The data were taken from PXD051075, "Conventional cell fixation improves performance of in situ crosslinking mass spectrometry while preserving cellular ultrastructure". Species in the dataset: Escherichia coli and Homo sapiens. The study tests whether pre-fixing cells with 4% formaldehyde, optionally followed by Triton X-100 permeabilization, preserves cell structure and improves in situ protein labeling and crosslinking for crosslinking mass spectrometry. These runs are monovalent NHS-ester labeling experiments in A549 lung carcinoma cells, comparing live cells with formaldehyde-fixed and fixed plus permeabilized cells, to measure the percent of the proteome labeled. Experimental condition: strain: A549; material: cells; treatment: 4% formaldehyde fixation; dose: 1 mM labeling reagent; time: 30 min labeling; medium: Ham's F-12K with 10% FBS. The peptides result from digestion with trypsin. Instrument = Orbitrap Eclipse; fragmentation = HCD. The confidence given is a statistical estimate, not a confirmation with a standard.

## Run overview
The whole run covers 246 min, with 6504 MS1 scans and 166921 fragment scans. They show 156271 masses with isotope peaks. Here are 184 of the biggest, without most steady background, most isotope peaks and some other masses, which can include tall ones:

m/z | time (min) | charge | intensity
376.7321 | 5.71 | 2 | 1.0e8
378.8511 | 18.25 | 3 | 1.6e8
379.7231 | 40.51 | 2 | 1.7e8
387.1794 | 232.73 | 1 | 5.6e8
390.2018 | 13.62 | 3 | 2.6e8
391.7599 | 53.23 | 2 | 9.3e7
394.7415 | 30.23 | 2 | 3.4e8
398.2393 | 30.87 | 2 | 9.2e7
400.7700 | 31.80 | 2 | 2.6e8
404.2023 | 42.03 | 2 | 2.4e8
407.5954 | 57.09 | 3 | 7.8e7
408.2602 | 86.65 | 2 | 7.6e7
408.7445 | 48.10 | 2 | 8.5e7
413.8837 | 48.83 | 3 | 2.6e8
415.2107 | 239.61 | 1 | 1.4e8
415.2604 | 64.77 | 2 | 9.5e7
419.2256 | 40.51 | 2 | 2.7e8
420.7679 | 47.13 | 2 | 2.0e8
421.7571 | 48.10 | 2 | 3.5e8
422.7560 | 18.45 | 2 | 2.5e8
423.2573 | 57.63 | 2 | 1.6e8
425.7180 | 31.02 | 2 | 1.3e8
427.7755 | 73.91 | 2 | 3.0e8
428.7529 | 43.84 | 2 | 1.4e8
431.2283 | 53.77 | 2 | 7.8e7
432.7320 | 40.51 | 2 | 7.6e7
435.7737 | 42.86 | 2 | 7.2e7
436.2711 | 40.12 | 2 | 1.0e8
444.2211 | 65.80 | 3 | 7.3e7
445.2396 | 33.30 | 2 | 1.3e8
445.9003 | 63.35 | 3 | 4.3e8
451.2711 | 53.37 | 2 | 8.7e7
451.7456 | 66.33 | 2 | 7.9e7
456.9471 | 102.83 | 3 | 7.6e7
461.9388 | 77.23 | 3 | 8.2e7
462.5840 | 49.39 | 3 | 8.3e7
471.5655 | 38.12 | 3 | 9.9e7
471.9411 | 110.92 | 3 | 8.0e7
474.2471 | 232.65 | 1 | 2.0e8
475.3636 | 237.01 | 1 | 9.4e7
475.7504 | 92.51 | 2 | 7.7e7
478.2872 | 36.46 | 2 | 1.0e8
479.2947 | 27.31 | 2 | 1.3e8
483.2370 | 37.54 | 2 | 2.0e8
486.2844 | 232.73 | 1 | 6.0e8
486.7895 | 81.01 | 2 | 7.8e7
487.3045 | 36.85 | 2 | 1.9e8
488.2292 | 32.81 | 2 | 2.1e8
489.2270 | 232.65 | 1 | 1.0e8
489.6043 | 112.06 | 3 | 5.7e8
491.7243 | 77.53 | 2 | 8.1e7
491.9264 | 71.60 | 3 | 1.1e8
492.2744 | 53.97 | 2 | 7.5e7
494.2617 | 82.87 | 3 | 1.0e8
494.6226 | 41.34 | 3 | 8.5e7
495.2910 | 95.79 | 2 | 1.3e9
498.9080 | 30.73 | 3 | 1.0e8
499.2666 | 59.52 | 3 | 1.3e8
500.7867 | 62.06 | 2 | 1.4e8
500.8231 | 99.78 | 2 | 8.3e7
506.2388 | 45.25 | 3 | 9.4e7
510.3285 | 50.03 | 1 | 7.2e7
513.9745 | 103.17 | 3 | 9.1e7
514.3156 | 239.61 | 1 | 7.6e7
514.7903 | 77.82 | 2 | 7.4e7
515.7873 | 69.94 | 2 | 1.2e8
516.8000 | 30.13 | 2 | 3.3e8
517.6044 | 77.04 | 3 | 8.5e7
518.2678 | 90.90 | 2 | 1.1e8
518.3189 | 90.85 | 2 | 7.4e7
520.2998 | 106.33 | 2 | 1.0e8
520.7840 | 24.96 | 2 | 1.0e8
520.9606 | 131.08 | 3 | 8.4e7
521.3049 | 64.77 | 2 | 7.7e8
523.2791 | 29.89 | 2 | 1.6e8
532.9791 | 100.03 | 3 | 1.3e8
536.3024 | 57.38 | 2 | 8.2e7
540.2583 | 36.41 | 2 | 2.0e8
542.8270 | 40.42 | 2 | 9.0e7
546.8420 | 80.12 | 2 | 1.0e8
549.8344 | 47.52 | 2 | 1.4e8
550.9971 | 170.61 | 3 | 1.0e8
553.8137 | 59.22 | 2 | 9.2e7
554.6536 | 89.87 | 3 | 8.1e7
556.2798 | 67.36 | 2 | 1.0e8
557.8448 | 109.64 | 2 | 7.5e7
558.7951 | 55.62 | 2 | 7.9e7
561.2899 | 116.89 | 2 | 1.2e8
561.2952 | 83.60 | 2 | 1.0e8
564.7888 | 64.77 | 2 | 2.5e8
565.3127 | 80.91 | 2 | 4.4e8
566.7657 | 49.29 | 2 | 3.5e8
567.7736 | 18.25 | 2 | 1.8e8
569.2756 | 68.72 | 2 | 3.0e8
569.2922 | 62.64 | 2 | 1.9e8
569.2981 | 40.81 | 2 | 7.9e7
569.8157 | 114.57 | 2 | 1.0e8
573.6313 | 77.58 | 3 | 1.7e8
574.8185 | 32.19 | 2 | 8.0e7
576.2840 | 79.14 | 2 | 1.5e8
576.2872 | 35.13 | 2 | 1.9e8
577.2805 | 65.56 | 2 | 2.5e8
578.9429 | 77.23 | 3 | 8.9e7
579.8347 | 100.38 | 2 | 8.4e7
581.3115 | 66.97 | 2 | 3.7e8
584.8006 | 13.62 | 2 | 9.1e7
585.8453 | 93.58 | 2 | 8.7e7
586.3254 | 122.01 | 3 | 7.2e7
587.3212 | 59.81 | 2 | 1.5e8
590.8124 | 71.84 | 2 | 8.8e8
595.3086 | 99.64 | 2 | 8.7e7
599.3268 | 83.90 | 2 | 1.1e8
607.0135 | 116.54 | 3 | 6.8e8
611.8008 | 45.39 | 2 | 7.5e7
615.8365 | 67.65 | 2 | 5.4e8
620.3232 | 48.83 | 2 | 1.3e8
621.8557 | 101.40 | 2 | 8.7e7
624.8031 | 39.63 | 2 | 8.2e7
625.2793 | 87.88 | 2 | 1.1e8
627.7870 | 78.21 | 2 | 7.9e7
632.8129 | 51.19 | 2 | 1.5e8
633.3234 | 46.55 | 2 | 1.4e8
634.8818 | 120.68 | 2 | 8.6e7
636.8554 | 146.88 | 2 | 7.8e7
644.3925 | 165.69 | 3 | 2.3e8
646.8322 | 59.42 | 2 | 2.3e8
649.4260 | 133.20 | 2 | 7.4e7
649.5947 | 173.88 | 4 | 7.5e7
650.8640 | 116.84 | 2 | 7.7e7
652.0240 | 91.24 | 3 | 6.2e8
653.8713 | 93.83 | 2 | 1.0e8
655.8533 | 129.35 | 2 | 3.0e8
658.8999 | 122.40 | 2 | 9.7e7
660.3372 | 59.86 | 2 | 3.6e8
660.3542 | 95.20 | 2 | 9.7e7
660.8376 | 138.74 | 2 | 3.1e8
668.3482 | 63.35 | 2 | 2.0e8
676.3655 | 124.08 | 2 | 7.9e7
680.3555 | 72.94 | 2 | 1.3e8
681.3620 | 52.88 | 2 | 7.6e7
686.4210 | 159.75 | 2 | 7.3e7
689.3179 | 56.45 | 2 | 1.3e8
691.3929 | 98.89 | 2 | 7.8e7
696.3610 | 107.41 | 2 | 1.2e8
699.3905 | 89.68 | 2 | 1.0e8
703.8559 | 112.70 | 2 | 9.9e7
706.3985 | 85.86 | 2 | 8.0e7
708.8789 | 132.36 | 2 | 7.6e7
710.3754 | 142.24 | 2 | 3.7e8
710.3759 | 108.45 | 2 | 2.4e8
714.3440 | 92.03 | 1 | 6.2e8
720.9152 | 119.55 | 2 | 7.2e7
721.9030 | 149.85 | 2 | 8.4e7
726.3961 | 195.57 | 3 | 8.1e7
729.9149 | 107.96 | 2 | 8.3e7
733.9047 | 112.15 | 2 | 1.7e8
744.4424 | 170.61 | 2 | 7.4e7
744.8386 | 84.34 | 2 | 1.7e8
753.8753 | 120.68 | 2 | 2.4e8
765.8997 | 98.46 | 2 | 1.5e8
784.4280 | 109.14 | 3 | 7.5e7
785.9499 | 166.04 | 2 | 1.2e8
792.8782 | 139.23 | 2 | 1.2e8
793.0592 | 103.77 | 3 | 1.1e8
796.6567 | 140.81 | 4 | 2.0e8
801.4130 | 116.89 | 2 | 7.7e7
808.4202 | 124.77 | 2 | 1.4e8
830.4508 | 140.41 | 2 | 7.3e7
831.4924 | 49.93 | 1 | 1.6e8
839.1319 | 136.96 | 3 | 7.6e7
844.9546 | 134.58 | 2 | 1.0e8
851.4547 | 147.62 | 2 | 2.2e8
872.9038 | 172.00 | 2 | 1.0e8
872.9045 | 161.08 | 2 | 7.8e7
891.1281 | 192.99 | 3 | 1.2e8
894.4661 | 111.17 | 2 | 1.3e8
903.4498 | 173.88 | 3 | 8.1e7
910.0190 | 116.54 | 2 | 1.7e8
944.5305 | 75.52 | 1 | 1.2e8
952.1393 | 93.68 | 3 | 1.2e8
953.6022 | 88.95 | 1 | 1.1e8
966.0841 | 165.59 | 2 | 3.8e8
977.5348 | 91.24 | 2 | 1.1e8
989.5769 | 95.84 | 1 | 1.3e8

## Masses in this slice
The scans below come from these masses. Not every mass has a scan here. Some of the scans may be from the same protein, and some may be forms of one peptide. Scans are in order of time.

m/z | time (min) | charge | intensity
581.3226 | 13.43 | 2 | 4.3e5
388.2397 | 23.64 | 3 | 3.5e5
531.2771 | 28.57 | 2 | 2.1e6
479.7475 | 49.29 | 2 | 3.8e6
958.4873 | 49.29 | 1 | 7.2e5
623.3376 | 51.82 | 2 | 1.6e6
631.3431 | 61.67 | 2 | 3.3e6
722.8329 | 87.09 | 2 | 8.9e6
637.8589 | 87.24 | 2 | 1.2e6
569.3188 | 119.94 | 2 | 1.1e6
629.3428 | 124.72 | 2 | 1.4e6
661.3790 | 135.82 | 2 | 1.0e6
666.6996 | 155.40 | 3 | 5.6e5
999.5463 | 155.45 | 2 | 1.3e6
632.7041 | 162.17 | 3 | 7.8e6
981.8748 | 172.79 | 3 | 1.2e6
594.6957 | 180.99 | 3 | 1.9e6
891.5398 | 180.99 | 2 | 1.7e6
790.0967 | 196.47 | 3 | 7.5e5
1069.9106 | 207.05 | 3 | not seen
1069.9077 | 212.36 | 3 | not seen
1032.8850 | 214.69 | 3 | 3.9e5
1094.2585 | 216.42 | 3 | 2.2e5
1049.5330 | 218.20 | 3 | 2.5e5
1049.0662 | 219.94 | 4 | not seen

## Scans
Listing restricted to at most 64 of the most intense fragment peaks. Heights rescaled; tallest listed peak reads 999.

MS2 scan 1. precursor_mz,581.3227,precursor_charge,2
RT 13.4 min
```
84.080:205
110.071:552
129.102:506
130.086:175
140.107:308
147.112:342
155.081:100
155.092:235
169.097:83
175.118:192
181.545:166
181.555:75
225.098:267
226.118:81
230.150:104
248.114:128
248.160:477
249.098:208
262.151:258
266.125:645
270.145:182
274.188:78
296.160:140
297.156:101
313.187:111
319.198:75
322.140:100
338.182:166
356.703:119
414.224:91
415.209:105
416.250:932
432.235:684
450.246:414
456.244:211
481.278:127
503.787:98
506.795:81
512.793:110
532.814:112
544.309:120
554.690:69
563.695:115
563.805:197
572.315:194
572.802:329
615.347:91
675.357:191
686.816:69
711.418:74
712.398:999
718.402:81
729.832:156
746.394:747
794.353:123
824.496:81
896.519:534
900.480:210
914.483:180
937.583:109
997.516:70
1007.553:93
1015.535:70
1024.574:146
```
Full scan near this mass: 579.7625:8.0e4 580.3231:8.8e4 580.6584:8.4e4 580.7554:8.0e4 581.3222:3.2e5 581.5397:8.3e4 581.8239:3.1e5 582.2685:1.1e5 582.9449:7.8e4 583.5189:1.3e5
Match: HQK(+56.03)PAGAPATK
Match confidence: probable
From: Signal recognition particle subunit SRP72 (SRP72, O76094)
Explained peaks: {"y8": 712.398, "y4": 416.250, "b7": 746.394, "b3-H2O": 432.235, "b2": 266.125, "imm. H": 110.071, "y9": 896.519, "y1-H2O": 129.102, "y2": 248.160, "b3": 450.246, "y1": 147.112, "b2-NH3": 249.098, "imm. K-NH3": 84.080, "precursor-H2O^2+": 572.315, "b6": 675.357, "int(PAT)": 270.145, "b9": 914.483, "y1-NH3": 130.086, "b6^2+": 338.182, "y10": 1024.574, "b2-H2O": 248.114, "int(QK(+56.03)PA)": 481.278, "y6": 544.309, "y8^2+": 356.703, "int(QK(+56.03))": 313.187, "y10^2+": 512.793, "y2-H2O": 230.150, "int(PAGA)": 297.156, "y10-H2O^2+": 503.787, "y10-NH3": 1007.553, "y7": 615.347, "int(PA)": 169.097, "int(PAG)": 226.118, "a7": 718.402, "y3": 319.198, "b10-H2O": 997.516, "b10": 1015.535}

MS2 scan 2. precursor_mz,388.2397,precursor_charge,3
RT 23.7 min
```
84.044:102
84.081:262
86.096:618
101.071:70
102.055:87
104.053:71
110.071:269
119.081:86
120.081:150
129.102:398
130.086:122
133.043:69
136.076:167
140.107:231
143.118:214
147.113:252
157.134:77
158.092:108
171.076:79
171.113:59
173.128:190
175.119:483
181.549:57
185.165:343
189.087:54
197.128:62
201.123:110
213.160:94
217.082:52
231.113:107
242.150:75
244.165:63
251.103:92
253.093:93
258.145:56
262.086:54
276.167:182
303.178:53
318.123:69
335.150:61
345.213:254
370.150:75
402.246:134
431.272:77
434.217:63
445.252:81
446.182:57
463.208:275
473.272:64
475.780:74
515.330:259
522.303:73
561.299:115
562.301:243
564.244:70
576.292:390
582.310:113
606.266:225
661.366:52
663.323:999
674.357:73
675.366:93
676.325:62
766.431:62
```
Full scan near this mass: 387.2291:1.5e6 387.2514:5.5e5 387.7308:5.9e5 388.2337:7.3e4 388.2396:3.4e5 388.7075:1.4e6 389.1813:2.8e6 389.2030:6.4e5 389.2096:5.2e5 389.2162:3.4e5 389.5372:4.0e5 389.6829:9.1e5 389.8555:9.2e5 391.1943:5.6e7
Match: LVK(+56.03)K(+56.03)HAAQR
Match confidence: favoured
From: Peptidyl-prolyl cis-trans isomerase FKBP8 (FKBP8, Q14318), if the peptide is right
Explained peaks: {"imm. L/I": 86.096, "y1": 175.119, "a2": 185.165, "imm. H": 110.071, "y5": 582.310, "y1-NH3": 158.092, "imm. Q-NH3": 84.044, "b2": 213.160, "y4": 445.252, "y7^2+": 475.780, "imm. Q": 101.071, "y6": 766.431, "y2": 303.178}

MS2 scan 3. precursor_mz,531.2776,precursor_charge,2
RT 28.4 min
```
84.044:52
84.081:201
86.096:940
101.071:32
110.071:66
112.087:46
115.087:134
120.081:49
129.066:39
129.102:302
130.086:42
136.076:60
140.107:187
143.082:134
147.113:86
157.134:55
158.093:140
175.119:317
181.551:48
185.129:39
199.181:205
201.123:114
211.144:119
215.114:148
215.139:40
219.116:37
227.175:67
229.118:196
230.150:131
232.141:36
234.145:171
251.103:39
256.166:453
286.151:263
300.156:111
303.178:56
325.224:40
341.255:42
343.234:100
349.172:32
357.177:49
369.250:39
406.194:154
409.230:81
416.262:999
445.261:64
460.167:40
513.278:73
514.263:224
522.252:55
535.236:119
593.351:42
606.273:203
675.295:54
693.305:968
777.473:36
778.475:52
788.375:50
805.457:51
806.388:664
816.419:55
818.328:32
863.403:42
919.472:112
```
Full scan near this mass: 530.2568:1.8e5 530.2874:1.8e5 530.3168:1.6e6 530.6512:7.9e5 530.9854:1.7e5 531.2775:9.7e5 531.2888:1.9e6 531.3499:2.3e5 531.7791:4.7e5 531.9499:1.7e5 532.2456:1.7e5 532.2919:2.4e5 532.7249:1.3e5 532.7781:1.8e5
Match: AAIISAEGDSK
Match confidence: secure
From: Prohibitin 1 (PHB1, P35232)
Explained peaks: {"y7": 693.305, "imm. L/I": 86.096, "y8": 806.388, "b3": 256.166, "y1-H2O": 129.102, "int(II-CO)": 199.181, "y6": 606.273, "imm. K-NH3": 84.081, "y2": 234.145, "y4": 406.194, "a2": 115.087, "b2": 143.082, "y5": 535.236, "int(IS)": 201.123, "y9": 919.472, "y1": 147.113, "int(II)": 227.175, "int(AI-CO)": 157.134, "y7-H2O": 675.295, "imm. E-H2O": 84.044, "y8-H2O": 788.375, "y1-NH3": 130.086, "a4": 341.255, "int(AI)": 185.129, "b4": 369.250, "y3": 349.172}

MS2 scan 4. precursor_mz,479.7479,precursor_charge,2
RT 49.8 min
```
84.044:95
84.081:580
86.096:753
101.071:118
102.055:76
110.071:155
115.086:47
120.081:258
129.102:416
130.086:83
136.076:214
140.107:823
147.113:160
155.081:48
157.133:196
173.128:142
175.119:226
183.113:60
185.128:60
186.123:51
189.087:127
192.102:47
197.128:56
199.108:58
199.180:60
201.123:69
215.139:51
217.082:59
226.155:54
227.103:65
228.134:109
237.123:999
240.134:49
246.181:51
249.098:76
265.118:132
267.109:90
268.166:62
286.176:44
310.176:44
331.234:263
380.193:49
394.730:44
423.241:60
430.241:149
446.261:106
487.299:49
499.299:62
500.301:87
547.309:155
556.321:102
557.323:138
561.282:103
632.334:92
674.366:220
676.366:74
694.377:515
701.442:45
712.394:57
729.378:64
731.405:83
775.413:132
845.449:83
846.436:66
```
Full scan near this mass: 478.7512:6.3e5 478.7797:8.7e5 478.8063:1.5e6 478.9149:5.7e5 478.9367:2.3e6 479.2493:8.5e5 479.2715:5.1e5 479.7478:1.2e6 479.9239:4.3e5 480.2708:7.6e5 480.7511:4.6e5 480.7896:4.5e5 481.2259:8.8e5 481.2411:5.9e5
Match: TYFTVAEK
Match confidence: secure
From: Cilia- and flagella-associated protein 44 (CFAP44, Q96MT7)
Explained peaks: {"a2": 237.123, "imm. K-NH3": 84.081, "y6": 694.377, "y1-H2O": 129.102, "imm. F": 120.081, "imm. Y": 136.076, "y1": 147.113, "y5": 547.309, "b2": 265.118, "y4": 446.261, "imm. E-H2O": 84.044, "y1-NH3": 130.086, "imm. E": 102.055, "y6-H2O": 676.366}

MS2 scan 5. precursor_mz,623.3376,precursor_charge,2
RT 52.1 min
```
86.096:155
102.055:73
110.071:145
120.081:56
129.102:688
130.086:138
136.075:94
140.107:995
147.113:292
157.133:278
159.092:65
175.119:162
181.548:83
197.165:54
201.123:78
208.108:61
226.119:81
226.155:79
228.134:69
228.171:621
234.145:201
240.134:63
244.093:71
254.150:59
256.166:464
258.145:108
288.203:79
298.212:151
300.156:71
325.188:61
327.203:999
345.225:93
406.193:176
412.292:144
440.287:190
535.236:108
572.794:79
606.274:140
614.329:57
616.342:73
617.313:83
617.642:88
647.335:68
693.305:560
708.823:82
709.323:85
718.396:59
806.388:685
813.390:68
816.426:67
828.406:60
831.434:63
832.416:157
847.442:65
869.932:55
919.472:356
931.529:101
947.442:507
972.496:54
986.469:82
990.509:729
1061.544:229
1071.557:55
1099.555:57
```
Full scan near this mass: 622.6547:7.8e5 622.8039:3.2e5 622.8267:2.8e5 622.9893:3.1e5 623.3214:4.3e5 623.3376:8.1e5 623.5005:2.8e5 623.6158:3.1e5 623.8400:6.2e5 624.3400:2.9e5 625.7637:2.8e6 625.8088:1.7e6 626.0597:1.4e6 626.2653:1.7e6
Relative to scan 3, the neutral mass is about 184.12 Da heavier. Recurring here: that scan's y1, y2, y4, y5, y6, y7, y8 and y9. Moved by the same mass: that scan's b2 to 327.203 (b3 here), b3 to 440.287 (b4 here).
Match: K(+56.03)AAIISAEGDSK
Match confidence: probable
From: Prohibitin 1 (PHB1, P35232)
Explained peaks: {"b3": 327.203, "y10": 990.509, "y1-H2O": 129.102, "y8": 806.388, "a2": 228.171, "y7": 693.305, "b2": 256.166, "y9": 919.472, "y1": 147.113, "a1": 157.133, "y11": 1061.544, "y2": 234.145, "b4": 440.287, "y4": 406.193, "imm. L/I": 86.096, "int(AII)": 298.212, "a4": 412.292, "y6": 606.274, "y1-NH3": 130.086, "y5": 535.236, "int(IS)": 201.123, "imm. E": 102.055, "b11": 1099.555, "precursor-H2O^2+": 614.329, "y10-H2O": 972.496}

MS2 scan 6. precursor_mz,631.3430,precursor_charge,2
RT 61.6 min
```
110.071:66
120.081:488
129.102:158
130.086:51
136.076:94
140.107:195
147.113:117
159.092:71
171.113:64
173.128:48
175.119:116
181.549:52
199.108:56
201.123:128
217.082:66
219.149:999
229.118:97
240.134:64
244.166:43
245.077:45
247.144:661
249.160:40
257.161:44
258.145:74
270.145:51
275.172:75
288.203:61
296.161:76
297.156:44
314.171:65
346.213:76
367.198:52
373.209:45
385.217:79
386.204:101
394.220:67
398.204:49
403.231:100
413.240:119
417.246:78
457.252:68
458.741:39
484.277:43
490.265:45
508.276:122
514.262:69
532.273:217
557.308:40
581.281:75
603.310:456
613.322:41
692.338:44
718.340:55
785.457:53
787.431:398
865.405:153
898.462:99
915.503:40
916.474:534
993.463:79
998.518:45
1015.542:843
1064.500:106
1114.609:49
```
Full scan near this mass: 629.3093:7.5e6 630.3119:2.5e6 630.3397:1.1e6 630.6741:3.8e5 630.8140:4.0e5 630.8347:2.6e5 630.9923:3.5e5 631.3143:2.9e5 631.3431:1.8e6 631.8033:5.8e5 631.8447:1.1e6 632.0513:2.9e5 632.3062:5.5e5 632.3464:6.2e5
Match: FVVEK(+56.03)AEQQK
Match confidence: probable
From: Prohibitin 1 (PHB1, P35232)
Explained peaks: {"a2": 219.149, "y8": 1015.542, "b2": 247.144, "y7": 916.474, "imm. F": 120.081, "y5": 603.310, "y6": 787.431, "y4": 532.273, "y1-H2O": 129.102, "int(VE-CO)": 201.123, "y8^2+": 508.276, "int(VEK(+56.03))": 413.240, "y1": 147.113, "y3-NH3": 386.204, "y3": 403.231, "y7-H2O": 898.462, "int(VE)": 229.118, "y6-H2O^2+": 385.217, "int(EK(+56.03)-H2O)": 296.161, "b3": 346.213, "y2": 275.172, "y2-NH3": 258.145, "y4-H2O": 514.262, "y6^2+": 394.220, "int(EK(+56.03))": 314.171, "y1-NH3": 130.086, "y9": 1114.609, "y8-NH3": 998.518, "y2-H2O": 257.161, "int(VEK(+56.03)A)": 484.277, "y7^2+": 458.741}

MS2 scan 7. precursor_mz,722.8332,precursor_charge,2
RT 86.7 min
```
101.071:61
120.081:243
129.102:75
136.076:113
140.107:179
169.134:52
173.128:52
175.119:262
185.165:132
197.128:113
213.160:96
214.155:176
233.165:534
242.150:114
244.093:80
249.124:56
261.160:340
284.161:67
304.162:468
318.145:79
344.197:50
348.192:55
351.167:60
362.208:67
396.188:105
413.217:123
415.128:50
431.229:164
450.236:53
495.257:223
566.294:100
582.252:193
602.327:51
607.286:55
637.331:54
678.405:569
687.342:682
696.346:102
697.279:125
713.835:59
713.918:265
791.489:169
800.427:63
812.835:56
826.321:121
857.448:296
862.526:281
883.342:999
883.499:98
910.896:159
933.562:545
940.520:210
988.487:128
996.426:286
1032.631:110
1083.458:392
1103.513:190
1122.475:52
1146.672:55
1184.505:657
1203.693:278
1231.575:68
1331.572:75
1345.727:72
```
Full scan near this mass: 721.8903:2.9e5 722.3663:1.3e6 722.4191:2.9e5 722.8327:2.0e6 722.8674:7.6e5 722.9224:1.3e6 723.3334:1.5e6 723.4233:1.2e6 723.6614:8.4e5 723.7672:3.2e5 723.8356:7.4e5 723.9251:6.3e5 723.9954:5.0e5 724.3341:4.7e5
Match: IFTSIGEDYDER
Match confidence: secure
From: Prohibitin 1 (PHB1, P35232)
Explained peaks: {"y7": 883.342, "y10": 1184.505, "a2": 233.165, "y2": 304.162, "y9": 1083.458, "b2": 261.160, "y8": 996.426, "y1": 175.119, "imm. F": 120.081, "y4": 582.252, "b4-H2O": 431.229, "y5": 697.279, "y6": 826.321, "imm. Y": 136.076, "y11": 1331.572, "b3": 362.208, "int(FT)": 249.124, "b3-H2O": 344.197}
Another precursor seems to contribute: VLQDMGLPTGAEGR, charge 2, m/z 722.37; its peaks: b2 213.160, y7 687.342, y8 800.427, y9 857.448, y10 988.487, y11 1103.513, y12 1231.575

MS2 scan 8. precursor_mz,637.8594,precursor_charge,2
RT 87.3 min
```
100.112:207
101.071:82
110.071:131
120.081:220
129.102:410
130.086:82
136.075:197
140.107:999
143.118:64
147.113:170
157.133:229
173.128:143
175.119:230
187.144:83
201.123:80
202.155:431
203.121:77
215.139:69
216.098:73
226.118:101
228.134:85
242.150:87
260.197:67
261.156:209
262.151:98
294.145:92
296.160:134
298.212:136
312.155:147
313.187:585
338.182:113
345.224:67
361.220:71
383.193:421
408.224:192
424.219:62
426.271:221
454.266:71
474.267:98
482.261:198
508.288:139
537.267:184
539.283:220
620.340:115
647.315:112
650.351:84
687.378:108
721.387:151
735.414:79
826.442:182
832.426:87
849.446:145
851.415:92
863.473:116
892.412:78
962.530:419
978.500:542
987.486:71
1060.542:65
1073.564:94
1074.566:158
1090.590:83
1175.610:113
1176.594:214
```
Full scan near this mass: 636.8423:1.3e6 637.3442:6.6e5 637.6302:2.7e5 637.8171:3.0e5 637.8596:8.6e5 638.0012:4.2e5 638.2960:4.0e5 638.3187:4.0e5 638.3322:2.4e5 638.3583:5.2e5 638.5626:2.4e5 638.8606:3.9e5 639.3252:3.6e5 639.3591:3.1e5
Match: K(+56.03)QLQAIEFNK
Match confidence: probable
From: Signal recognition particle subunit SRP72 (SRP72, O76094)
Explained peaks: {"b2": 313.187, "y8": 962.530, "y1-H2O": 129.102, "a1": 157.133, "b3": 426.271, "imm. F": 120.081, "y2": 261.156, "y3": 408.224, "y4": 537.267, "y1": 147.113, "y6": 721.387, "y7": 849.446, "b2-NH3": 296.160, "y9-NH3": 1073.564, "y7-NH3": 832.426, "y5": 650.351, "y9": 1090.590, "imm. Q": 101.071, "y1-NH3": 130.086, "b6-NH3^2+": 361.220}

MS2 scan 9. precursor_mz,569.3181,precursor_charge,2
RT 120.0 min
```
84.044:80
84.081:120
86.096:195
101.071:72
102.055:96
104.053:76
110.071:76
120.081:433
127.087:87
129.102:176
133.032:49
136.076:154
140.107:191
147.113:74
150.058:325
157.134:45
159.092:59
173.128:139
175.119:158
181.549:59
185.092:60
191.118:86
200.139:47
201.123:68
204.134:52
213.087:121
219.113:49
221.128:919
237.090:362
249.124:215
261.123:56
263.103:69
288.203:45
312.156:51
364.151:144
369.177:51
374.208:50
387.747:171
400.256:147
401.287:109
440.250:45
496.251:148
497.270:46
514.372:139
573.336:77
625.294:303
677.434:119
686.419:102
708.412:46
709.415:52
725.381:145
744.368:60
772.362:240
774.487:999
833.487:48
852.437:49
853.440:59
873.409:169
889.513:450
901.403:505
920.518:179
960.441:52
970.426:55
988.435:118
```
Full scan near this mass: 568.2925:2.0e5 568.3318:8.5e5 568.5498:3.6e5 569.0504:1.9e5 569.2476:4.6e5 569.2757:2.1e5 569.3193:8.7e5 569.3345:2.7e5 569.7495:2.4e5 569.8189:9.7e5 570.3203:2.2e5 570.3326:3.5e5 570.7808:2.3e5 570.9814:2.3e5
Match: TFDPYIIIR
Match confidence: secure
From: KRR1 small subunit processome component homolog (KRR1, Q13601)
Explained peaks: {"y6": 774.487, "a2": 221.128, "y7": 889.513, "imm. F": 120.081, "b2": 249.124, "imm. L/I": 86.096, "y6^2+": 387.747, "y1": 175.119, "imm. Y": 136.076, "b3": 364.151, "y4": 514.372, "int(DP)": 213.087, "y5": 677.434, "y3": 401.287, "int(FD)": 263.103, "int(DP-CO)": 185.092, "int(PY)": 261.123, "int(PYI)": 374.208, "y2": 288.203}

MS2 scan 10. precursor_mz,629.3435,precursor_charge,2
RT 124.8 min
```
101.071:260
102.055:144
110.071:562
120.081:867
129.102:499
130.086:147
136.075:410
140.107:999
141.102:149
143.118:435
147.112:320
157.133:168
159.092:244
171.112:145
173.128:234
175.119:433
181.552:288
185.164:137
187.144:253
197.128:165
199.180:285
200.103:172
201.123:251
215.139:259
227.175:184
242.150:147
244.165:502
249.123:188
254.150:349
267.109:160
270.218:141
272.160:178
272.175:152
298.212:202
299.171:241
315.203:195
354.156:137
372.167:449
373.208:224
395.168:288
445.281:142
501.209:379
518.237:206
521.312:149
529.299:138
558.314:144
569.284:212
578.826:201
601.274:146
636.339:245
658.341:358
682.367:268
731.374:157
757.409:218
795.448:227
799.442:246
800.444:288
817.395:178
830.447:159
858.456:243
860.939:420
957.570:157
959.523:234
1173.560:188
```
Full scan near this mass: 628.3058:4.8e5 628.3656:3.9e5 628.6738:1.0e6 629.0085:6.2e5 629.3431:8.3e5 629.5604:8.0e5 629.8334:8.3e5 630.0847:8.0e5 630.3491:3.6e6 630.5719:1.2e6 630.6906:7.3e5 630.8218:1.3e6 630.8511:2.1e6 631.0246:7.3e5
Match: K(+56.03)GGKVTGDSQPK
Match confidence: uncertain
From: Signal recognition particle subunit SRP72 (SRP72, O76094), if the peptide is right
Explained peaks: {"y2": 244.165, "y1-H2O": 129.102, "y1": 147.112, "imm. Q": 101.071, "b3": 299.171, "y9": 959.523, "a1": 157.133, "y1-NH3": 130.086, "b2": 242.150}

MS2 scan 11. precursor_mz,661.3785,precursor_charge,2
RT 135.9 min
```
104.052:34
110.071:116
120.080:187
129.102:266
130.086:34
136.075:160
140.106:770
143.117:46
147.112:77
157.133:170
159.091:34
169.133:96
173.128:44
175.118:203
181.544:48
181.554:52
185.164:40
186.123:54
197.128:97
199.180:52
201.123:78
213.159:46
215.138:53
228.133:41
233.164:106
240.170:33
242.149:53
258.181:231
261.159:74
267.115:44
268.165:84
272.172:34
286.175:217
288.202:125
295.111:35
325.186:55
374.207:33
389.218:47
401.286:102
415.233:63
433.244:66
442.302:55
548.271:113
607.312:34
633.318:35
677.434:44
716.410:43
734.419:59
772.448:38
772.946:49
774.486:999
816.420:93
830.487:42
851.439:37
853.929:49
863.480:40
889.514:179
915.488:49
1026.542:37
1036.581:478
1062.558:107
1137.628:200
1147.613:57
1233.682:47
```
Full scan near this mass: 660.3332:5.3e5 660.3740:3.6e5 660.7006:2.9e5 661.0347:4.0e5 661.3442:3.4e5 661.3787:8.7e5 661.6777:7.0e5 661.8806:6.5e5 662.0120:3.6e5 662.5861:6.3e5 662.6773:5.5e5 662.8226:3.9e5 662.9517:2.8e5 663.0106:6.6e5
Compared with scan 9, this peptide measures about 184.12 Da heavier. Recurring here: that scan's y1, y2, y3, y5, y6 and y7. Moved by the same mass: scan 9's b2 to 433.244 (b3 here), b3 to 548.271 (b4 here).
Match: K(+56.03)TFDPYIIIR
Match confidence: probable
From: KRR1 small subunit processome component homolog (KRR1, Q13601)
Explained peaks: {"y6": 774.486, "y8": 1036.581, "a2": 258.181, "b2": 286.175, "y1": 175.118, "y9": 1137.628, "imm. F": 120.080, "y7": 889.514, "a1": 157.133, "imm. Y": 136.075, "y2": 288.202, "b4": 548.271, "y3": 401.286, "b2-H2O": 268.165, "b3": 433.244, "b3-H2O": 415.233, "y5": 677.434, "int(PYI)": 374.207}

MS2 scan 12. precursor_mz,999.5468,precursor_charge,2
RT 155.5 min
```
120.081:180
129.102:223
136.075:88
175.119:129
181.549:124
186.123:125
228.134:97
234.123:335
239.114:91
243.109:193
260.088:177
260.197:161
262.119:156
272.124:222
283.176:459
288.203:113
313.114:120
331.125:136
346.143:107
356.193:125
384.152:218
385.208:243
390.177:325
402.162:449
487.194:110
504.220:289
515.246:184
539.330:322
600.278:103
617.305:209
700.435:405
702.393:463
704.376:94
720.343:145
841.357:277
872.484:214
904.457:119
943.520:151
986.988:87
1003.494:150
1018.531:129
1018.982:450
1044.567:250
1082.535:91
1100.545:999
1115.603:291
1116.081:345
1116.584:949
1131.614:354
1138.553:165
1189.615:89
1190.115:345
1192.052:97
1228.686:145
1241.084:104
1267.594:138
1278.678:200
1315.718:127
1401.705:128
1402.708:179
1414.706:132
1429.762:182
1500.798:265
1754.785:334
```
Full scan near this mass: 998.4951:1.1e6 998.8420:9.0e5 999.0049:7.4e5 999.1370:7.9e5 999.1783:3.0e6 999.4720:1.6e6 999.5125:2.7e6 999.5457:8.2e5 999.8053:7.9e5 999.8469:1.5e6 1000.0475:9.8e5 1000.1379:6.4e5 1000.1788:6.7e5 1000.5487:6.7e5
Match: AAELIANSLATAGDGLIELR
Match confidence: secure
From: Prohibitin 1 (PHB1, P35232)
Explained peaks: {"y6": 700.435, "y11": 1115.603, "y15": 1500.798, "y10": 1044.567, "b4": 385.208, "b3": 272.124, "y8": 872.484, "y14": 1429.762, "y9": 943.520, "y12": 1228.686, "y1": 175.119, "y13": 1315.718, "y2": 288.203}
Another precursor seems to contribute: SGDAAIVDMVPGKPMC(+57.02)VESFSDYPPLGR, charge 3, m/z 999.14; its peaks: b3 260.088, b4 331.125, b5 402.162, b6 515.246, y5 539.330, y6 702.393, y8 904.457, y10 1138.553, y11 1267.594, y15 1754.785

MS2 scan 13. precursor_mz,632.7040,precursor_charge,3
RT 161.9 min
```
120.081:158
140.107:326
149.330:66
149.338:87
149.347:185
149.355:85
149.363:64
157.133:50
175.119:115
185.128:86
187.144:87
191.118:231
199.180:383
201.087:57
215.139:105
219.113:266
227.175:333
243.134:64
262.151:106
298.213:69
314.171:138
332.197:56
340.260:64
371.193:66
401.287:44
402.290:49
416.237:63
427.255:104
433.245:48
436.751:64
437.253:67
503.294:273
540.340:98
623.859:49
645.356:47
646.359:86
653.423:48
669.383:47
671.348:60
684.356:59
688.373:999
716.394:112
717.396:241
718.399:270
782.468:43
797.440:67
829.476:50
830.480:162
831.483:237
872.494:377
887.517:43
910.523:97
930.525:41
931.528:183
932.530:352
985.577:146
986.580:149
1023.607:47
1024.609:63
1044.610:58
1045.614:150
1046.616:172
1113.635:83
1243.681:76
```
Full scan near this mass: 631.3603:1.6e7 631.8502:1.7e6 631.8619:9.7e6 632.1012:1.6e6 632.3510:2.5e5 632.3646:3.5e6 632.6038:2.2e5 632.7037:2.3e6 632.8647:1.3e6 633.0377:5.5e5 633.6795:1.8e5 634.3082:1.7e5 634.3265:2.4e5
Match: EIK(+56.03)IEISELNRVIQR
Match confidence: outside chance
From: Keratin, type II cytoskeletal 2 epidermal (KRT2, P35908) (or a close relative), a common contaminant, if the peptide is right
Explained peaks: {"y1": 175.119, "a2": 215.139, "b3": 427.255, "b4": 540.340, "b2": 243.134, "b5": 669.383, "b6": 782.468}

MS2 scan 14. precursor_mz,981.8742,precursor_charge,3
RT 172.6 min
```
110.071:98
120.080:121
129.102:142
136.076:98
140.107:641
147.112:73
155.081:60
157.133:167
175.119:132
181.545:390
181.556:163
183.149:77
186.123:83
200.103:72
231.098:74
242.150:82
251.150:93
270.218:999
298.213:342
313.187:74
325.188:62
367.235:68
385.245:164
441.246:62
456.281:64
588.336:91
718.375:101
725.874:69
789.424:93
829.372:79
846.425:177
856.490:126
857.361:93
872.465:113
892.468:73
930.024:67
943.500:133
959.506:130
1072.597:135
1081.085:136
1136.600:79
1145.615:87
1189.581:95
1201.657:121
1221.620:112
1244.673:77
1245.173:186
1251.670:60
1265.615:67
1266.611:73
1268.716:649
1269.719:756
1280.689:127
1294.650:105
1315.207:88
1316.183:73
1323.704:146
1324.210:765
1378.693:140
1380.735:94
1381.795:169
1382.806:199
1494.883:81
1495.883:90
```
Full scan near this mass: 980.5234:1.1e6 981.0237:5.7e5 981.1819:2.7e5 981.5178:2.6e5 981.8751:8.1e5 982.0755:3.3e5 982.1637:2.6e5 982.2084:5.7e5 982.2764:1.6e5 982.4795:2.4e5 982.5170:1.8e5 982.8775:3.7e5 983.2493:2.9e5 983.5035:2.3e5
Match: K(+56.03)ISASLQSQSPEHLLPVLIQAAQLC(+57.02)R
Match confidence: uncertain
From: Signal recognition particle subunit SRP72 (SRP72, O76094), if the peptide is right
Explained peaks: {"a2": 270.218, "y11 M+1": 1269.719, "y11": 1268.716, "b2": 298.213, "y12 M+1": 1382.806, "y22^2+ M+1": 1245.173, "y7": 846.425, "y12": 1381.795, "a1": 157.133, "b3": 385.245, "y24^2+": 1323.704, "y9": 1072.597, "y1": 175.119, "y8": 959.506, "imm. H": 110.071, "y13 M+1": 1495.883, "y13": 1494.883, "y22^2+": 1244.673, "int(IQA)": 313.187, "b3-H2O": 367.235, "b4": 456.281}

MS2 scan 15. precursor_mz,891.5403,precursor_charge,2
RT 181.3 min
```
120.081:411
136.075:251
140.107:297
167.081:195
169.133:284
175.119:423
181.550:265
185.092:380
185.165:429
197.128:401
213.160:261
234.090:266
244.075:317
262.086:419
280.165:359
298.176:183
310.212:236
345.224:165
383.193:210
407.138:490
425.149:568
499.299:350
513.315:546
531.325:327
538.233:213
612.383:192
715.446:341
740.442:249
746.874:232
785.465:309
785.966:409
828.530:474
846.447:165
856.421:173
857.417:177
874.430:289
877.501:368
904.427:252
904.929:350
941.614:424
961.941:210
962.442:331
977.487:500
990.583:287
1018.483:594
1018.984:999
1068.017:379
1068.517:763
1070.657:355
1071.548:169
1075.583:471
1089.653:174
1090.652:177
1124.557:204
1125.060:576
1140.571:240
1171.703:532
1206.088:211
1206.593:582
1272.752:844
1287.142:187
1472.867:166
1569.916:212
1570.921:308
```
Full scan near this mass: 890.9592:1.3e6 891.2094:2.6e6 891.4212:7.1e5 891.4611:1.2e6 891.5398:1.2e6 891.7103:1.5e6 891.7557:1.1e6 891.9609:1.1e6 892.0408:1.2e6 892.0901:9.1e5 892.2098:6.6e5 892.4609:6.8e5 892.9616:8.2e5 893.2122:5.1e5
Match: VLPSITTEILK(+56.03)SVVAR
Match confidence: probable
From: Prohibitin 1 (PHB1, P35232)
Explained peaks: {"y11": 1272.752, "y5-H2O": 513.315, "y10": 1171.703, "y7": 828.530, "a2": 185.165, "y8": 941.614, "y1": 175.119, "y14^2+ M+1": 785.966, "int(LPS-H2O)": 280.165, "y9": 1070.657, "y6": 715.446, "y5": 531.325, "y14^2+": 785.465, "y14 M+1": 1570.921, "b2": 213.160, "b3": 310.212, "y14": 1569.916, "int(LPS)": 298.176, "y13": 1472.867, "y3": 345.224}

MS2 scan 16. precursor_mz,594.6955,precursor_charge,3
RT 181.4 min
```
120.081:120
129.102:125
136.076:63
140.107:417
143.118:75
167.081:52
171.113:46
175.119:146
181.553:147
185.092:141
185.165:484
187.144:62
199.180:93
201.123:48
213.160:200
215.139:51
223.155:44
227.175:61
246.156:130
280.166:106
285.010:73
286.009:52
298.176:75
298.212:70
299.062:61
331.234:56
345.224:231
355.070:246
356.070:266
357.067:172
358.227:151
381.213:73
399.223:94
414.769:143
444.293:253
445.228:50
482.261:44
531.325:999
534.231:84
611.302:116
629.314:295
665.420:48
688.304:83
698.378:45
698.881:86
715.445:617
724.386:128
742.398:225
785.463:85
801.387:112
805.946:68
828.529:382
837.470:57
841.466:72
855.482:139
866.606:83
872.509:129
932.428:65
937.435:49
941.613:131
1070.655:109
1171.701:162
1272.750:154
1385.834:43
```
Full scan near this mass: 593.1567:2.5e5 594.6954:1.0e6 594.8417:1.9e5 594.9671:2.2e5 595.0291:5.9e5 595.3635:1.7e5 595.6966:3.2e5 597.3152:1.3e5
Same neutral mass as scan 15, in a different charge state and at about the same time. The peaks in common include that scan's y5, y6, y7, y8, y9, y10, y11 and y14^2+.
Match: VLPSITTEILK(+56.03)SVVAR
Match confidence: probable
From: Prohibitin 1 (PHB1, P35232)
Explained peaks: {"y5": 531.325, "y6": 715.445, "a2": 185.165, "y7": 828.529, "int(PSITTE)": 629.314, "y4": 444.293, "y3": 345.224, "b2": 213.160, "y10": 1171.701, "y11": 1272.750, "y6^2+": 358.227, "y1": 175.119, "y7^2+": 414.769, "int(PS)": 185.092, "y8": 941.613, "y2": 246.156, "y9": 1070.655, "int(LPS-H2O)": 280.166, "int(PSIT)": 399.223, "int(IL-CO)": 199.180, "y14^2+": 785.463, "int(LPS)": 298.176, "int(VA-CO)": 143.118, "b8": 841.466, "int(LK(+56.03))": 298.212, "int(IT-CO)": 187.144, "int(IL)": 227.175, "int(PS-H2O)": 167.081, "int(IT)": 215.139, "int(ITTE)": 445.228, "int(SI)": 201.123, "int(VA)": 171.113, "y12": 1385.834}

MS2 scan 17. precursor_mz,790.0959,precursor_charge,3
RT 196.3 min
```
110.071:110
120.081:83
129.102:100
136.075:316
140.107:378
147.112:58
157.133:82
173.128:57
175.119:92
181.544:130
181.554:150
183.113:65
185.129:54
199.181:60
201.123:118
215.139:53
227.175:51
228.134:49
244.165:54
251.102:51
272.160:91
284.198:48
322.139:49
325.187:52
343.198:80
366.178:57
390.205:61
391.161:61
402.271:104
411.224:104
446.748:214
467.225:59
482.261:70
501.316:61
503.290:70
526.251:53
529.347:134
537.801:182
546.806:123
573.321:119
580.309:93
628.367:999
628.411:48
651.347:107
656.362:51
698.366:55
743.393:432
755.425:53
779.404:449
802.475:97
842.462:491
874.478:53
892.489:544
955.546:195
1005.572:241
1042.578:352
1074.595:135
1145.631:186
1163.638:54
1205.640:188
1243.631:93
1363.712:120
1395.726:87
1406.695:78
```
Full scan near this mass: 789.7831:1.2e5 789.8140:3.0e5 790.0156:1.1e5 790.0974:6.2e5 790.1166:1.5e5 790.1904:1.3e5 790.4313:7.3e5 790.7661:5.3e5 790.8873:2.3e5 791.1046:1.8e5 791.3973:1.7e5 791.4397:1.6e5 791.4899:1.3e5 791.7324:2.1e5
Match: DIHTLAQLISAYSLVDPEK(+56.03)AK
Match confidence: probable
From: Signal recognition particle subunit SRP72 (SRP72, O76094)
Explained peaks: {"y5": 628.367, "b8": 892.489, "y7": 842.462, "b7": 779.404, "y6": 743.393, "y9": 1042.578, "imm. Y": 136.075, "b9": 1005.572, "b8^2+": 446.748, "y8": 955.546, "y10": 1205.640, "b11-H2O": 1145.631, "b10-H2O^2+": 537.801, "b10-H2O": 1074.595, "b10^2+": 546.806, "y12": 1363.712, "b11-H2O^2+": 573.321, "a2": 201.123, "imm. H": 110.071, "b6": 651.347, "y3": 402.271, "int(PEK(+56.03))": 411.224, "y1-H2O": 129.102, "b5": 580.309, "int(ISA)": 272.160, "b13-H2O": 1395.726, "int(LA-CO)": 157.133, "b9^2+": 503.290, "int(PEK(+56.03)A)": 482.261, "b7^2+": 390.205, "int(LI-CO)": 199.181, "b4": 467.225, "y1": 147.112, "b3": 366.178, "b13-H2O^2+": 698.366, "b11": 1163.638, "int(LA)": 185.129, "b8-H2O": 874.478, "int(DPEK(+56.03))": 526.251, "int(TL)": 215.139, "int(YS)": 251.102, "int(LI)": 227.175, "int(SAY)": 322.139}

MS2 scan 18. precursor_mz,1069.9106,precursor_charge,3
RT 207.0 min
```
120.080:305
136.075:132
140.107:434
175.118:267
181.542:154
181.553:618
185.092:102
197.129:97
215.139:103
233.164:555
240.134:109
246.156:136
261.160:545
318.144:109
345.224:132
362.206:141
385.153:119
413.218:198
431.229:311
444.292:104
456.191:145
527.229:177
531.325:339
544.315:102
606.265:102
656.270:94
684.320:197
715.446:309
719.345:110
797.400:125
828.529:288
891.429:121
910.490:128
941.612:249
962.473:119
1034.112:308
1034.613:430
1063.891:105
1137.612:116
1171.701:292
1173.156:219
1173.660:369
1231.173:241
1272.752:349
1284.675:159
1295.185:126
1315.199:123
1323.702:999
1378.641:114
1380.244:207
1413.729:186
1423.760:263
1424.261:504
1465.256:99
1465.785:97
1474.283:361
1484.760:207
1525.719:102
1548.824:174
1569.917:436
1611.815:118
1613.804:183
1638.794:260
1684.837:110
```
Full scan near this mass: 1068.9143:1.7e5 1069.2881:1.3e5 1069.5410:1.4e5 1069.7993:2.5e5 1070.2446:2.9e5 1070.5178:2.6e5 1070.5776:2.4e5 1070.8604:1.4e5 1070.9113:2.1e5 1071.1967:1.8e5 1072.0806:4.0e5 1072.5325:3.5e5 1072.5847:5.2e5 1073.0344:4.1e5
Relative to scan 15, this peptide measures about 1425.64 Da heavier. The peaks in common include that scan's y3, y5, y6, y7, y8, y10, y11 and y14. Moved by the same mass: that scan's b2 to 1638.794 (b14 here).
Match: IFTSIGEDYDERVLPSITTEILK(+56.03)SVVAR
Match confidence: probable
From: Prohibitin 1 (PHB1, P35232)
Explained peaks: {"y23^2+": 1323.702, "a2": 233.164, "b2": 261.160, "y25^2+ M+1": 1424.261, "y14": 1569.917, "y18^2+ M+1": 1034.613, "y20^2+ M+1": 1173.660, "y26^2+": 1474.283, "y11": 1272.752, "y5": 531.325, "b4-H2O": 431.229, "y6": 715.446, "y18^2+": 1034.112, "imm. F": 120.080, "y10": 1171.701, "y7": 828.529, "y1": 175.118, "y25^2+": 1423.760, "b14": 1638.794, "y8": 941.612, "y20^2+": 1173.156, "y24^2+": 1380.244, "b3": 362.206, "y2": 246.156, "y3": 345.224, "imm. Y": 136.075, "y22^2+": 1295.185, "y23-NH3^2+": 1315.199, "y4": 444.292, "int(IT)": 215.139, "b5-H2O": 544.315, "int(PS)": 185.092, "b13": 1525.719, "int(IT-H2O)": 197.129}

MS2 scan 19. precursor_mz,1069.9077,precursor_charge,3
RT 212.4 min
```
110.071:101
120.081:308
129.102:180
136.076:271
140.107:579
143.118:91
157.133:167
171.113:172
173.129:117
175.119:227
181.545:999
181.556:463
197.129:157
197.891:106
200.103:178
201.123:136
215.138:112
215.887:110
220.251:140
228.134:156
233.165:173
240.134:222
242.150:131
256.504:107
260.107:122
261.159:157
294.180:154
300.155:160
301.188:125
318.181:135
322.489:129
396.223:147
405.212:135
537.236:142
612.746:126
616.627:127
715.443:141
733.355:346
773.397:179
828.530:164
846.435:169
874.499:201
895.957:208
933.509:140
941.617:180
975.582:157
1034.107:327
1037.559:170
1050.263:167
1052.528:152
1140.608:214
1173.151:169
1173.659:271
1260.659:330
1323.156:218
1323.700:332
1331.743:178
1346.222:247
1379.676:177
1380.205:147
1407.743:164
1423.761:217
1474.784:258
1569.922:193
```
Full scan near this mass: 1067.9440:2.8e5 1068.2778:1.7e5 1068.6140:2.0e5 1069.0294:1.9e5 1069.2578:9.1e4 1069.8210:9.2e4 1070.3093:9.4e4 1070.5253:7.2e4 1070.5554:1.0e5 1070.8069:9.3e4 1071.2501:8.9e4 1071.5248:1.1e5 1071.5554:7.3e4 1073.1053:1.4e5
Match: IFTSIGEDYDERVLPSITTEILK(+56.03)SVVAR
Match confidence: outside chance
From: Prohibitin 1 (PHB1, P35232), if the peptide is right
Explained peaks: {"y23^2+": 1323.700, "y18^2+": 1034.107, "imm. F": 120.081, "imm. Y": 136.076, "y20^2+ M+1": 1173.659, "y1": 175.119, "y25^2+": 1423.761, "y14": 1569.922, "y8": 941.617, "a2": 233.165, "y20^2+": 1173.151, "y7": 828.530, "int(IGE)": 300.155, "b2": 261.159, "y6": 715.443}

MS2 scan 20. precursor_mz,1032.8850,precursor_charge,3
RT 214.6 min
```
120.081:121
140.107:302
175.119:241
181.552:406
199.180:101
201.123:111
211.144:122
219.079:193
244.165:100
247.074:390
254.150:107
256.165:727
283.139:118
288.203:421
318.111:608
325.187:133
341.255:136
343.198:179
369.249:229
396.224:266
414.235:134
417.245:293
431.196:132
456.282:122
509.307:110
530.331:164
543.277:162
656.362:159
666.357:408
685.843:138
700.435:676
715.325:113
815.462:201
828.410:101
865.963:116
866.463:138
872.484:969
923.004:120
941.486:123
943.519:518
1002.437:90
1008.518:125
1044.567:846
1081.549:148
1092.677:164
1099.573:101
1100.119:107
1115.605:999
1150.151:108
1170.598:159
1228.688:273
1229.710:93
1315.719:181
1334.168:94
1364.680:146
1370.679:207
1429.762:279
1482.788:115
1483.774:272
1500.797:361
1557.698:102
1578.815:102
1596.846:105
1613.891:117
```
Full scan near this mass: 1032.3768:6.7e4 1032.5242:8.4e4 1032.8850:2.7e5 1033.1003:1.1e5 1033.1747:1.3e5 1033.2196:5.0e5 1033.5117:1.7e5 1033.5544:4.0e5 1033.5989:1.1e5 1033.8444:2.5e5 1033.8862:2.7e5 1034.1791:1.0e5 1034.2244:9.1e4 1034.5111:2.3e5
Compared with scan 12, the neutral mass is about 1098.55 Da heavier. Recurring here: that scan's y8, y9, y10, y11, y12, y13, y14 and y15. Shifted by that mass: scan 12's b3 to 1370.679 (b14 here), b4 to 1483.774 (b15 here).
Match: AAIISAEGDSK(+56.03)AAELIANSLATAGDGLIELR
Match confidence: probable
From: Prohibitin 1 (PHB1, P35232)
Explained peaks: {"y11": 1115.605, "y8": 872.484, "y10": 1044.567, "b3": 256.165, "y6": 700.435, "y9": 943.519, "y2": 288.203, "y15": 1500.797, "y3": 417.245, "y14": 1429.762, "y12": 1228.688, "b15": 1483.774, "y1": 175.119, "b4": 369.249, "b14": 1370.679, "y7": 815.462, "y13": 1315.719, "int(SK(+56.03)A)": 343.198, "y4": 530.331, "b12": 1170.598, "b7": 656.362, "b11-H2O": 1081.549, "b14^2+": 685.843, "a4": 341.255, "int(SK(+56.03)AA)": 414.235, "int(SK(+56.03)A-H2O)": 325.187, "b5": 456.282, "y16": 1613.891, "y15-H2O": 1482.788, "int(IS)": 201.123, "b6-H2O": 509.307, "b16": 1596.846, "b9": 828.410}

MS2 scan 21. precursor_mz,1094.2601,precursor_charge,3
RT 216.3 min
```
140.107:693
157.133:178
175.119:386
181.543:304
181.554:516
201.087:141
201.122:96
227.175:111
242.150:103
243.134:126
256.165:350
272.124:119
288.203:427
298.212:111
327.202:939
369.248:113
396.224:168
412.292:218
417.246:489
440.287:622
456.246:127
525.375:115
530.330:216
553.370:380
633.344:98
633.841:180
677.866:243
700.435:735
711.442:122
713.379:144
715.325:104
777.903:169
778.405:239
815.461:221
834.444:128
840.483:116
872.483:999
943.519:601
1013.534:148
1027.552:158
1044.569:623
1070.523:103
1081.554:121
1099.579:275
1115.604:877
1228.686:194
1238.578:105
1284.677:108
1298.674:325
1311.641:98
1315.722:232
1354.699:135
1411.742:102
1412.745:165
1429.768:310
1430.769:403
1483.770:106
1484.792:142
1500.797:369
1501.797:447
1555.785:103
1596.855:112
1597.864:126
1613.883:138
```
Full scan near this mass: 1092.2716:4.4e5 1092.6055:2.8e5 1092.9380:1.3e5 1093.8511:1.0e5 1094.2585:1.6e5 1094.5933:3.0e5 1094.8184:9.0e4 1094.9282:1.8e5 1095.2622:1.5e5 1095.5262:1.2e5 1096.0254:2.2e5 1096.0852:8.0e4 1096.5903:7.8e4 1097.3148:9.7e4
Relative to scan 20, this peptide measures about 184.13 Da heavier. Recurring here: that scan's y9, y10, y11, y12, y13, y14, y15 and y16. Moved by the same mass, divided by the ion's charge: that scan's b3 to 440.287 (b4 here), b4 to 553.370 (b5 here), b7 to 840.483 (b8 here), b14^2+ to 777.903 (b15^2+ here).
Match: (+56.03)-KAAIISAEGDSK(+56.03)AAELIANSLATAGDGLIELR
Match confidence: favoured
Alternatives: K(+56.03)AAIISAEGDSK(+56.03)AAELIANSLATAGDGLIELR (outside chance)
Localization is not certain.
From: Prohibitin 1 (PHB1, P35232)
Explained peaks, taking the likeliest candidate: {"y8": 872.483, "b3": 327.202, "y11": 1115.604, "y6": 700.435, "y10": 1044.569, "b4": 440.287, "y9": 943.519, "y3": 417.246, "y15 M+1": 1501.797, "y2": 288.203, "y14 M+1": 1430.769, "y1": 175.119, "b5": 553.370, "y15": 1500.797, "b2": 256.165, "y14": 1429.768, "b13^2+": 677.866, "b15^2+ M+1": 778.405, "y13": 1315.722, "y7": 815.461, "a4": 412.292, "y4": 530.330, "y12": 1228.686, "a1": 157.133, "b15^2+": 777.903, "y14-NH3": 1412.745, "b14^2+": 713.379, "int(AE)": 201.087, "y16": 1613.883, "b16^2+": 834.444, "int(K(+56.03)AAE)": 456.246, "int(EL)": 243.134, "y16-NH3 M+1": 1597.864, "b7": 711.442, "b11-H2O": 1081.554, "int(AAE)": 272.124, "b8": 840.483, "a5": 525.375, "int(AAII)": 369.248, "y16-NH3": 1596.855, "int(II)": 227.175, "int(AII)": 298.212, "y15-NH3": 1483.770, "y14-H2O": 1411.742, "b12-H2O^2+": 633.344, "int(IS)": 201.122}

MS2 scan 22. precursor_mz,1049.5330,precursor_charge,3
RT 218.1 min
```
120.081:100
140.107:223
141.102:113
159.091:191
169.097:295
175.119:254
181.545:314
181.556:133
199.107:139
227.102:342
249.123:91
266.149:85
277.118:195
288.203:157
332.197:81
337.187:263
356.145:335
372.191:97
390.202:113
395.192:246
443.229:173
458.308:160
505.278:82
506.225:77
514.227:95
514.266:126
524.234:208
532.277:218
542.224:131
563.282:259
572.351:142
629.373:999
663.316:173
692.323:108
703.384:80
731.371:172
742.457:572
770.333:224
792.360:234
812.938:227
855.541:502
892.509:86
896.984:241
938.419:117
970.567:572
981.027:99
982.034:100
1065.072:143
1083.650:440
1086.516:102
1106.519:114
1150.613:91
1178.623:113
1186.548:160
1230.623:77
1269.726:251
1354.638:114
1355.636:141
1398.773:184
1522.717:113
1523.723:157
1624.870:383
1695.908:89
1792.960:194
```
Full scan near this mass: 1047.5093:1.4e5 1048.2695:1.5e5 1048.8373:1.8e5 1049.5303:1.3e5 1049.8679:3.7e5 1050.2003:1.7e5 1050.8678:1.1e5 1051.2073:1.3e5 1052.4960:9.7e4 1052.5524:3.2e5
Match: EFLAAMEPEPAPAPAPEEWLDILGNGLLR
Match confidence: secure
From: Peptidyl-prolyl cis-trans isomerase FKBP8 (FKBP8, Q14318)
Explained peaks: {"y6": 629.373, "y7": 742.457, "y9": 970.567, "y8": 855.541, "y10": 1083.650, "y14": 1624.870, "int(EP)": 227.102, "int(EPE)": 356.145, "int(PA)": 169.097, "int(PAPA)": 337.187, "int(PEPAPA)": 563.282, "y1": 175.119, "y11": 1269.726, "int(PEPA)": 395.192, "y16^2+": 896.984, "b7": 792.360, "y14^2+": 812.938, "int(PEEWLD)": 770.333, "b5": 532.277, "int(PAPEE)": 524.234, "b2": 277.118, "y16": 1792.960, "imm. W": 159.091, "y12": 1398.773, "b4-H2O": 443.229, "b6": 663.316, "b11": 1186.548, "y4": 458.308, "b15 M+1": 1523.723, "y2": 288.203, "y20^2+": 1065.072, "y5": 572.351, "b13 M+1": 1355.636, "int(EP-CO)": 199.107, "int(PEEW)": 542.224, "b5-H2O": 514.266, "b13": 1354.638, "b3": 390.202, "int(PA-CO)": 141.102, "b15": 1522.717, "imm. F": 120.081, "y18^2+": 981.027, "b3-H2O": 372.191, "a2": 249.123, "y15": 1695.908, "int(PAP)": 266.149, "int(PAPAPA)": 505.278, "int(FLA)": 332.197}

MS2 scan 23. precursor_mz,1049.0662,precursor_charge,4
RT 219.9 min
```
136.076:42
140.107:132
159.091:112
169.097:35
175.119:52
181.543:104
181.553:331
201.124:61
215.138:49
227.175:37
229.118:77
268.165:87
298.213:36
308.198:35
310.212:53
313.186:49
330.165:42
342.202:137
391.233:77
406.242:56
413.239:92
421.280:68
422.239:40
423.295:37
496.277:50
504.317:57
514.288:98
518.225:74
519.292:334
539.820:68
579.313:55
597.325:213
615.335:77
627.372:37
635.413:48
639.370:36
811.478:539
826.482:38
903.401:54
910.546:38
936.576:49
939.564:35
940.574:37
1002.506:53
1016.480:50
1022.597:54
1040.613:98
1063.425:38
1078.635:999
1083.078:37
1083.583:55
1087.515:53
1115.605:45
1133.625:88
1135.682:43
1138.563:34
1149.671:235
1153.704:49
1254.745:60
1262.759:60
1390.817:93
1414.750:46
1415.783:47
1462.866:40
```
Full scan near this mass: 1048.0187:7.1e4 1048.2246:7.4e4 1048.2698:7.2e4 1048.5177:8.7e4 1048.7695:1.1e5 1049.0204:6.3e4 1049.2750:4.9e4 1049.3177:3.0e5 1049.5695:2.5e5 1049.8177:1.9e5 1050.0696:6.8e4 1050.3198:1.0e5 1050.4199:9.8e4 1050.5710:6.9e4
Match: DILATTPPPVQPPILTITC(+57.02)PTFGDWAQLAPAVPGLQGALR
Match confidence: probable
From: Microtubule-associated protein 1S (MAP1S, Q66K74)
Explained peaks: {"y11": 1078.635, "y8": 811.478, "int(PPPVQ)": 519.292, "y12": 1149.671, "b6-H2O": 597.325, "b3": 342.202, "imm. W": 159.091, "b5": 514.288, "y14": 1390.817, "b4": 413.239, "b11": 1133.625, "int(PAV)": 268.165, "b2": 229.118, "int(PPPV)": 391.233, "b6": 615.335, "int(PTFGD)": 518.225, "int(PPIL)": 421.280, "y11^2+": 539.820, "a2": 201.124, "y13": 1262.759, "y8^2+": 406.242, "y21^2+ M+1": 1083.583, "y1": 175.119, "b5-H2O": 496.277, "int(LT)": 215.138, "int(AQL)": 313.186, "int(PPILTI)": 635.413, "b11-H2O": 1115.605, "int(PPVQ)": 422.239, "y9": 910.546, "y21^2+": 1083.078, "int(IL)": 227.175, "int(ILA)": 298.213, "int(PPI)": 308.198, "int(AP)": 169.097}

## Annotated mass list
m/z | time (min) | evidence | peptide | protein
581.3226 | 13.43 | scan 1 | HQK(+56.03)PAGAPATK | SRP72
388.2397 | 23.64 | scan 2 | LVK(+56.03)K(+56.03)HAAQR (uncertain) | FKBP8, if the peptide is right
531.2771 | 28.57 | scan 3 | AAIISAEGDSK | PHB1
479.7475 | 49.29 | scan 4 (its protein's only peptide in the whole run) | TYFTVAEK | CFAP44 (rests on one peptide)
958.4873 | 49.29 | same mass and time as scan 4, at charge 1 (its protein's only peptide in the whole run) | TYFTVAEK | CFAP44 (rests on one peptide)
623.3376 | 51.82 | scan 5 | K(+56.03)AAIISAEGDSK | PHB1
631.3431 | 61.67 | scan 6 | FVVEK(+56.03)AEQQK | PHB1
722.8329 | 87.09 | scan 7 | IFTSIGEDYDER | PHB1
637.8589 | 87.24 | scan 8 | K(+56.03)QLQAIEFNK | SRP72
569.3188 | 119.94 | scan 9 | TFDPYIIIR | KRR1
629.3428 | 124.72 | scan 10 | K(+56.03)GGKVTGDSQPK (only a guess) | SRP72, if the peptide is right
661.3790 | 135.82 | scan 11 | K(+56.03)TFDPYIIIR | KRR1
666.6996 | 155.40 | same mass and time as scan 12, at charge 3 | AAELIANSLATAGDGLIELR | PHB1
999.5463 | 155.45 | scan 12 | AAELIANSLATAGDGLIELR | PHB1
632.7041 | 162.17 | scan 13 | EIK(+56.03)IEISELNRVIQR (only a guess) | KRT2 (or a close relative), a contaminant, if the peptide is right
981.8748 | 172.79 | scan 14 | K(+56.03)ISASLQSQSPEHLLPVLIQAAQLC(+57.02)R (only a guess) | SRP72, if the peptide is right
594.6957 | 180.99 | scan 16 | VLPSITTEILK(+56.03)SVVAR | PHB1
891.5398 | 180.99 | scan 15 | VLPSITTEILK(+56.03)SVVAR | PHB1
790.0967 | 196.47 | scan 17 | DIHTLAQLISAYSLVDPEK(+56.03)AK | SRP72
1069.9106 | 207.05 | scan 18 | IFTSIGEDYDERVLPSITTEILK(+56.03)SVVAR | PHB1
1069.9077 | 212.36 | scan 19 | IFTSIGEDYDERVLPSITTEILK(+56.03)SVVAR (only a guess) | PHB1, if the peptide is right
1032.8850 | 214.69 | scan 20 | AAIISAEGDSK(+56.03)AAELIANSLATAGDGLIELR | PHB1
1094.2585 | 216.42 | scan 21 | (+56.03)-KAAIISAEGDSK(+56.03)AAELIANSLATAGDGLIELR (site uncertain) | PHB1
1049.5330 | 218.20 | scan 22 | EFLAAMEPEPAPAPAPEEWLDILGNGLLR | FKBP8
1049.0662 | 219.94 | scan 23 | DILATTPPPVQPPILTITC(+57.02)PTFGDWAQLAPAVPGLQGALR | MAP1S

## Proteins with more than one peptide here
- Scans 1, 8 and 17: 3 peptides of Signal recognition particle subunit SRP72 (SRP72, O76094). These scans cover residues 301-310, 480-500 and 646-656 of its 671 residues. Scans 10 and 14 may belong here too.
- Scans 3, 5, 6, 7, 12, 15, 16, 18, 20 and 21: 9 peptides of Prohibitin 1 (PHB1, P35232). These scans cover residues 106-133 and 198-239 of its 272 residues. Scan 19 may belong here too.
- Scans 9 and 11: 2 peptides of KRR1 small subunit processome component homolog (KRR1, Q13601). These scans cover residues 106-115 of its 381 residues.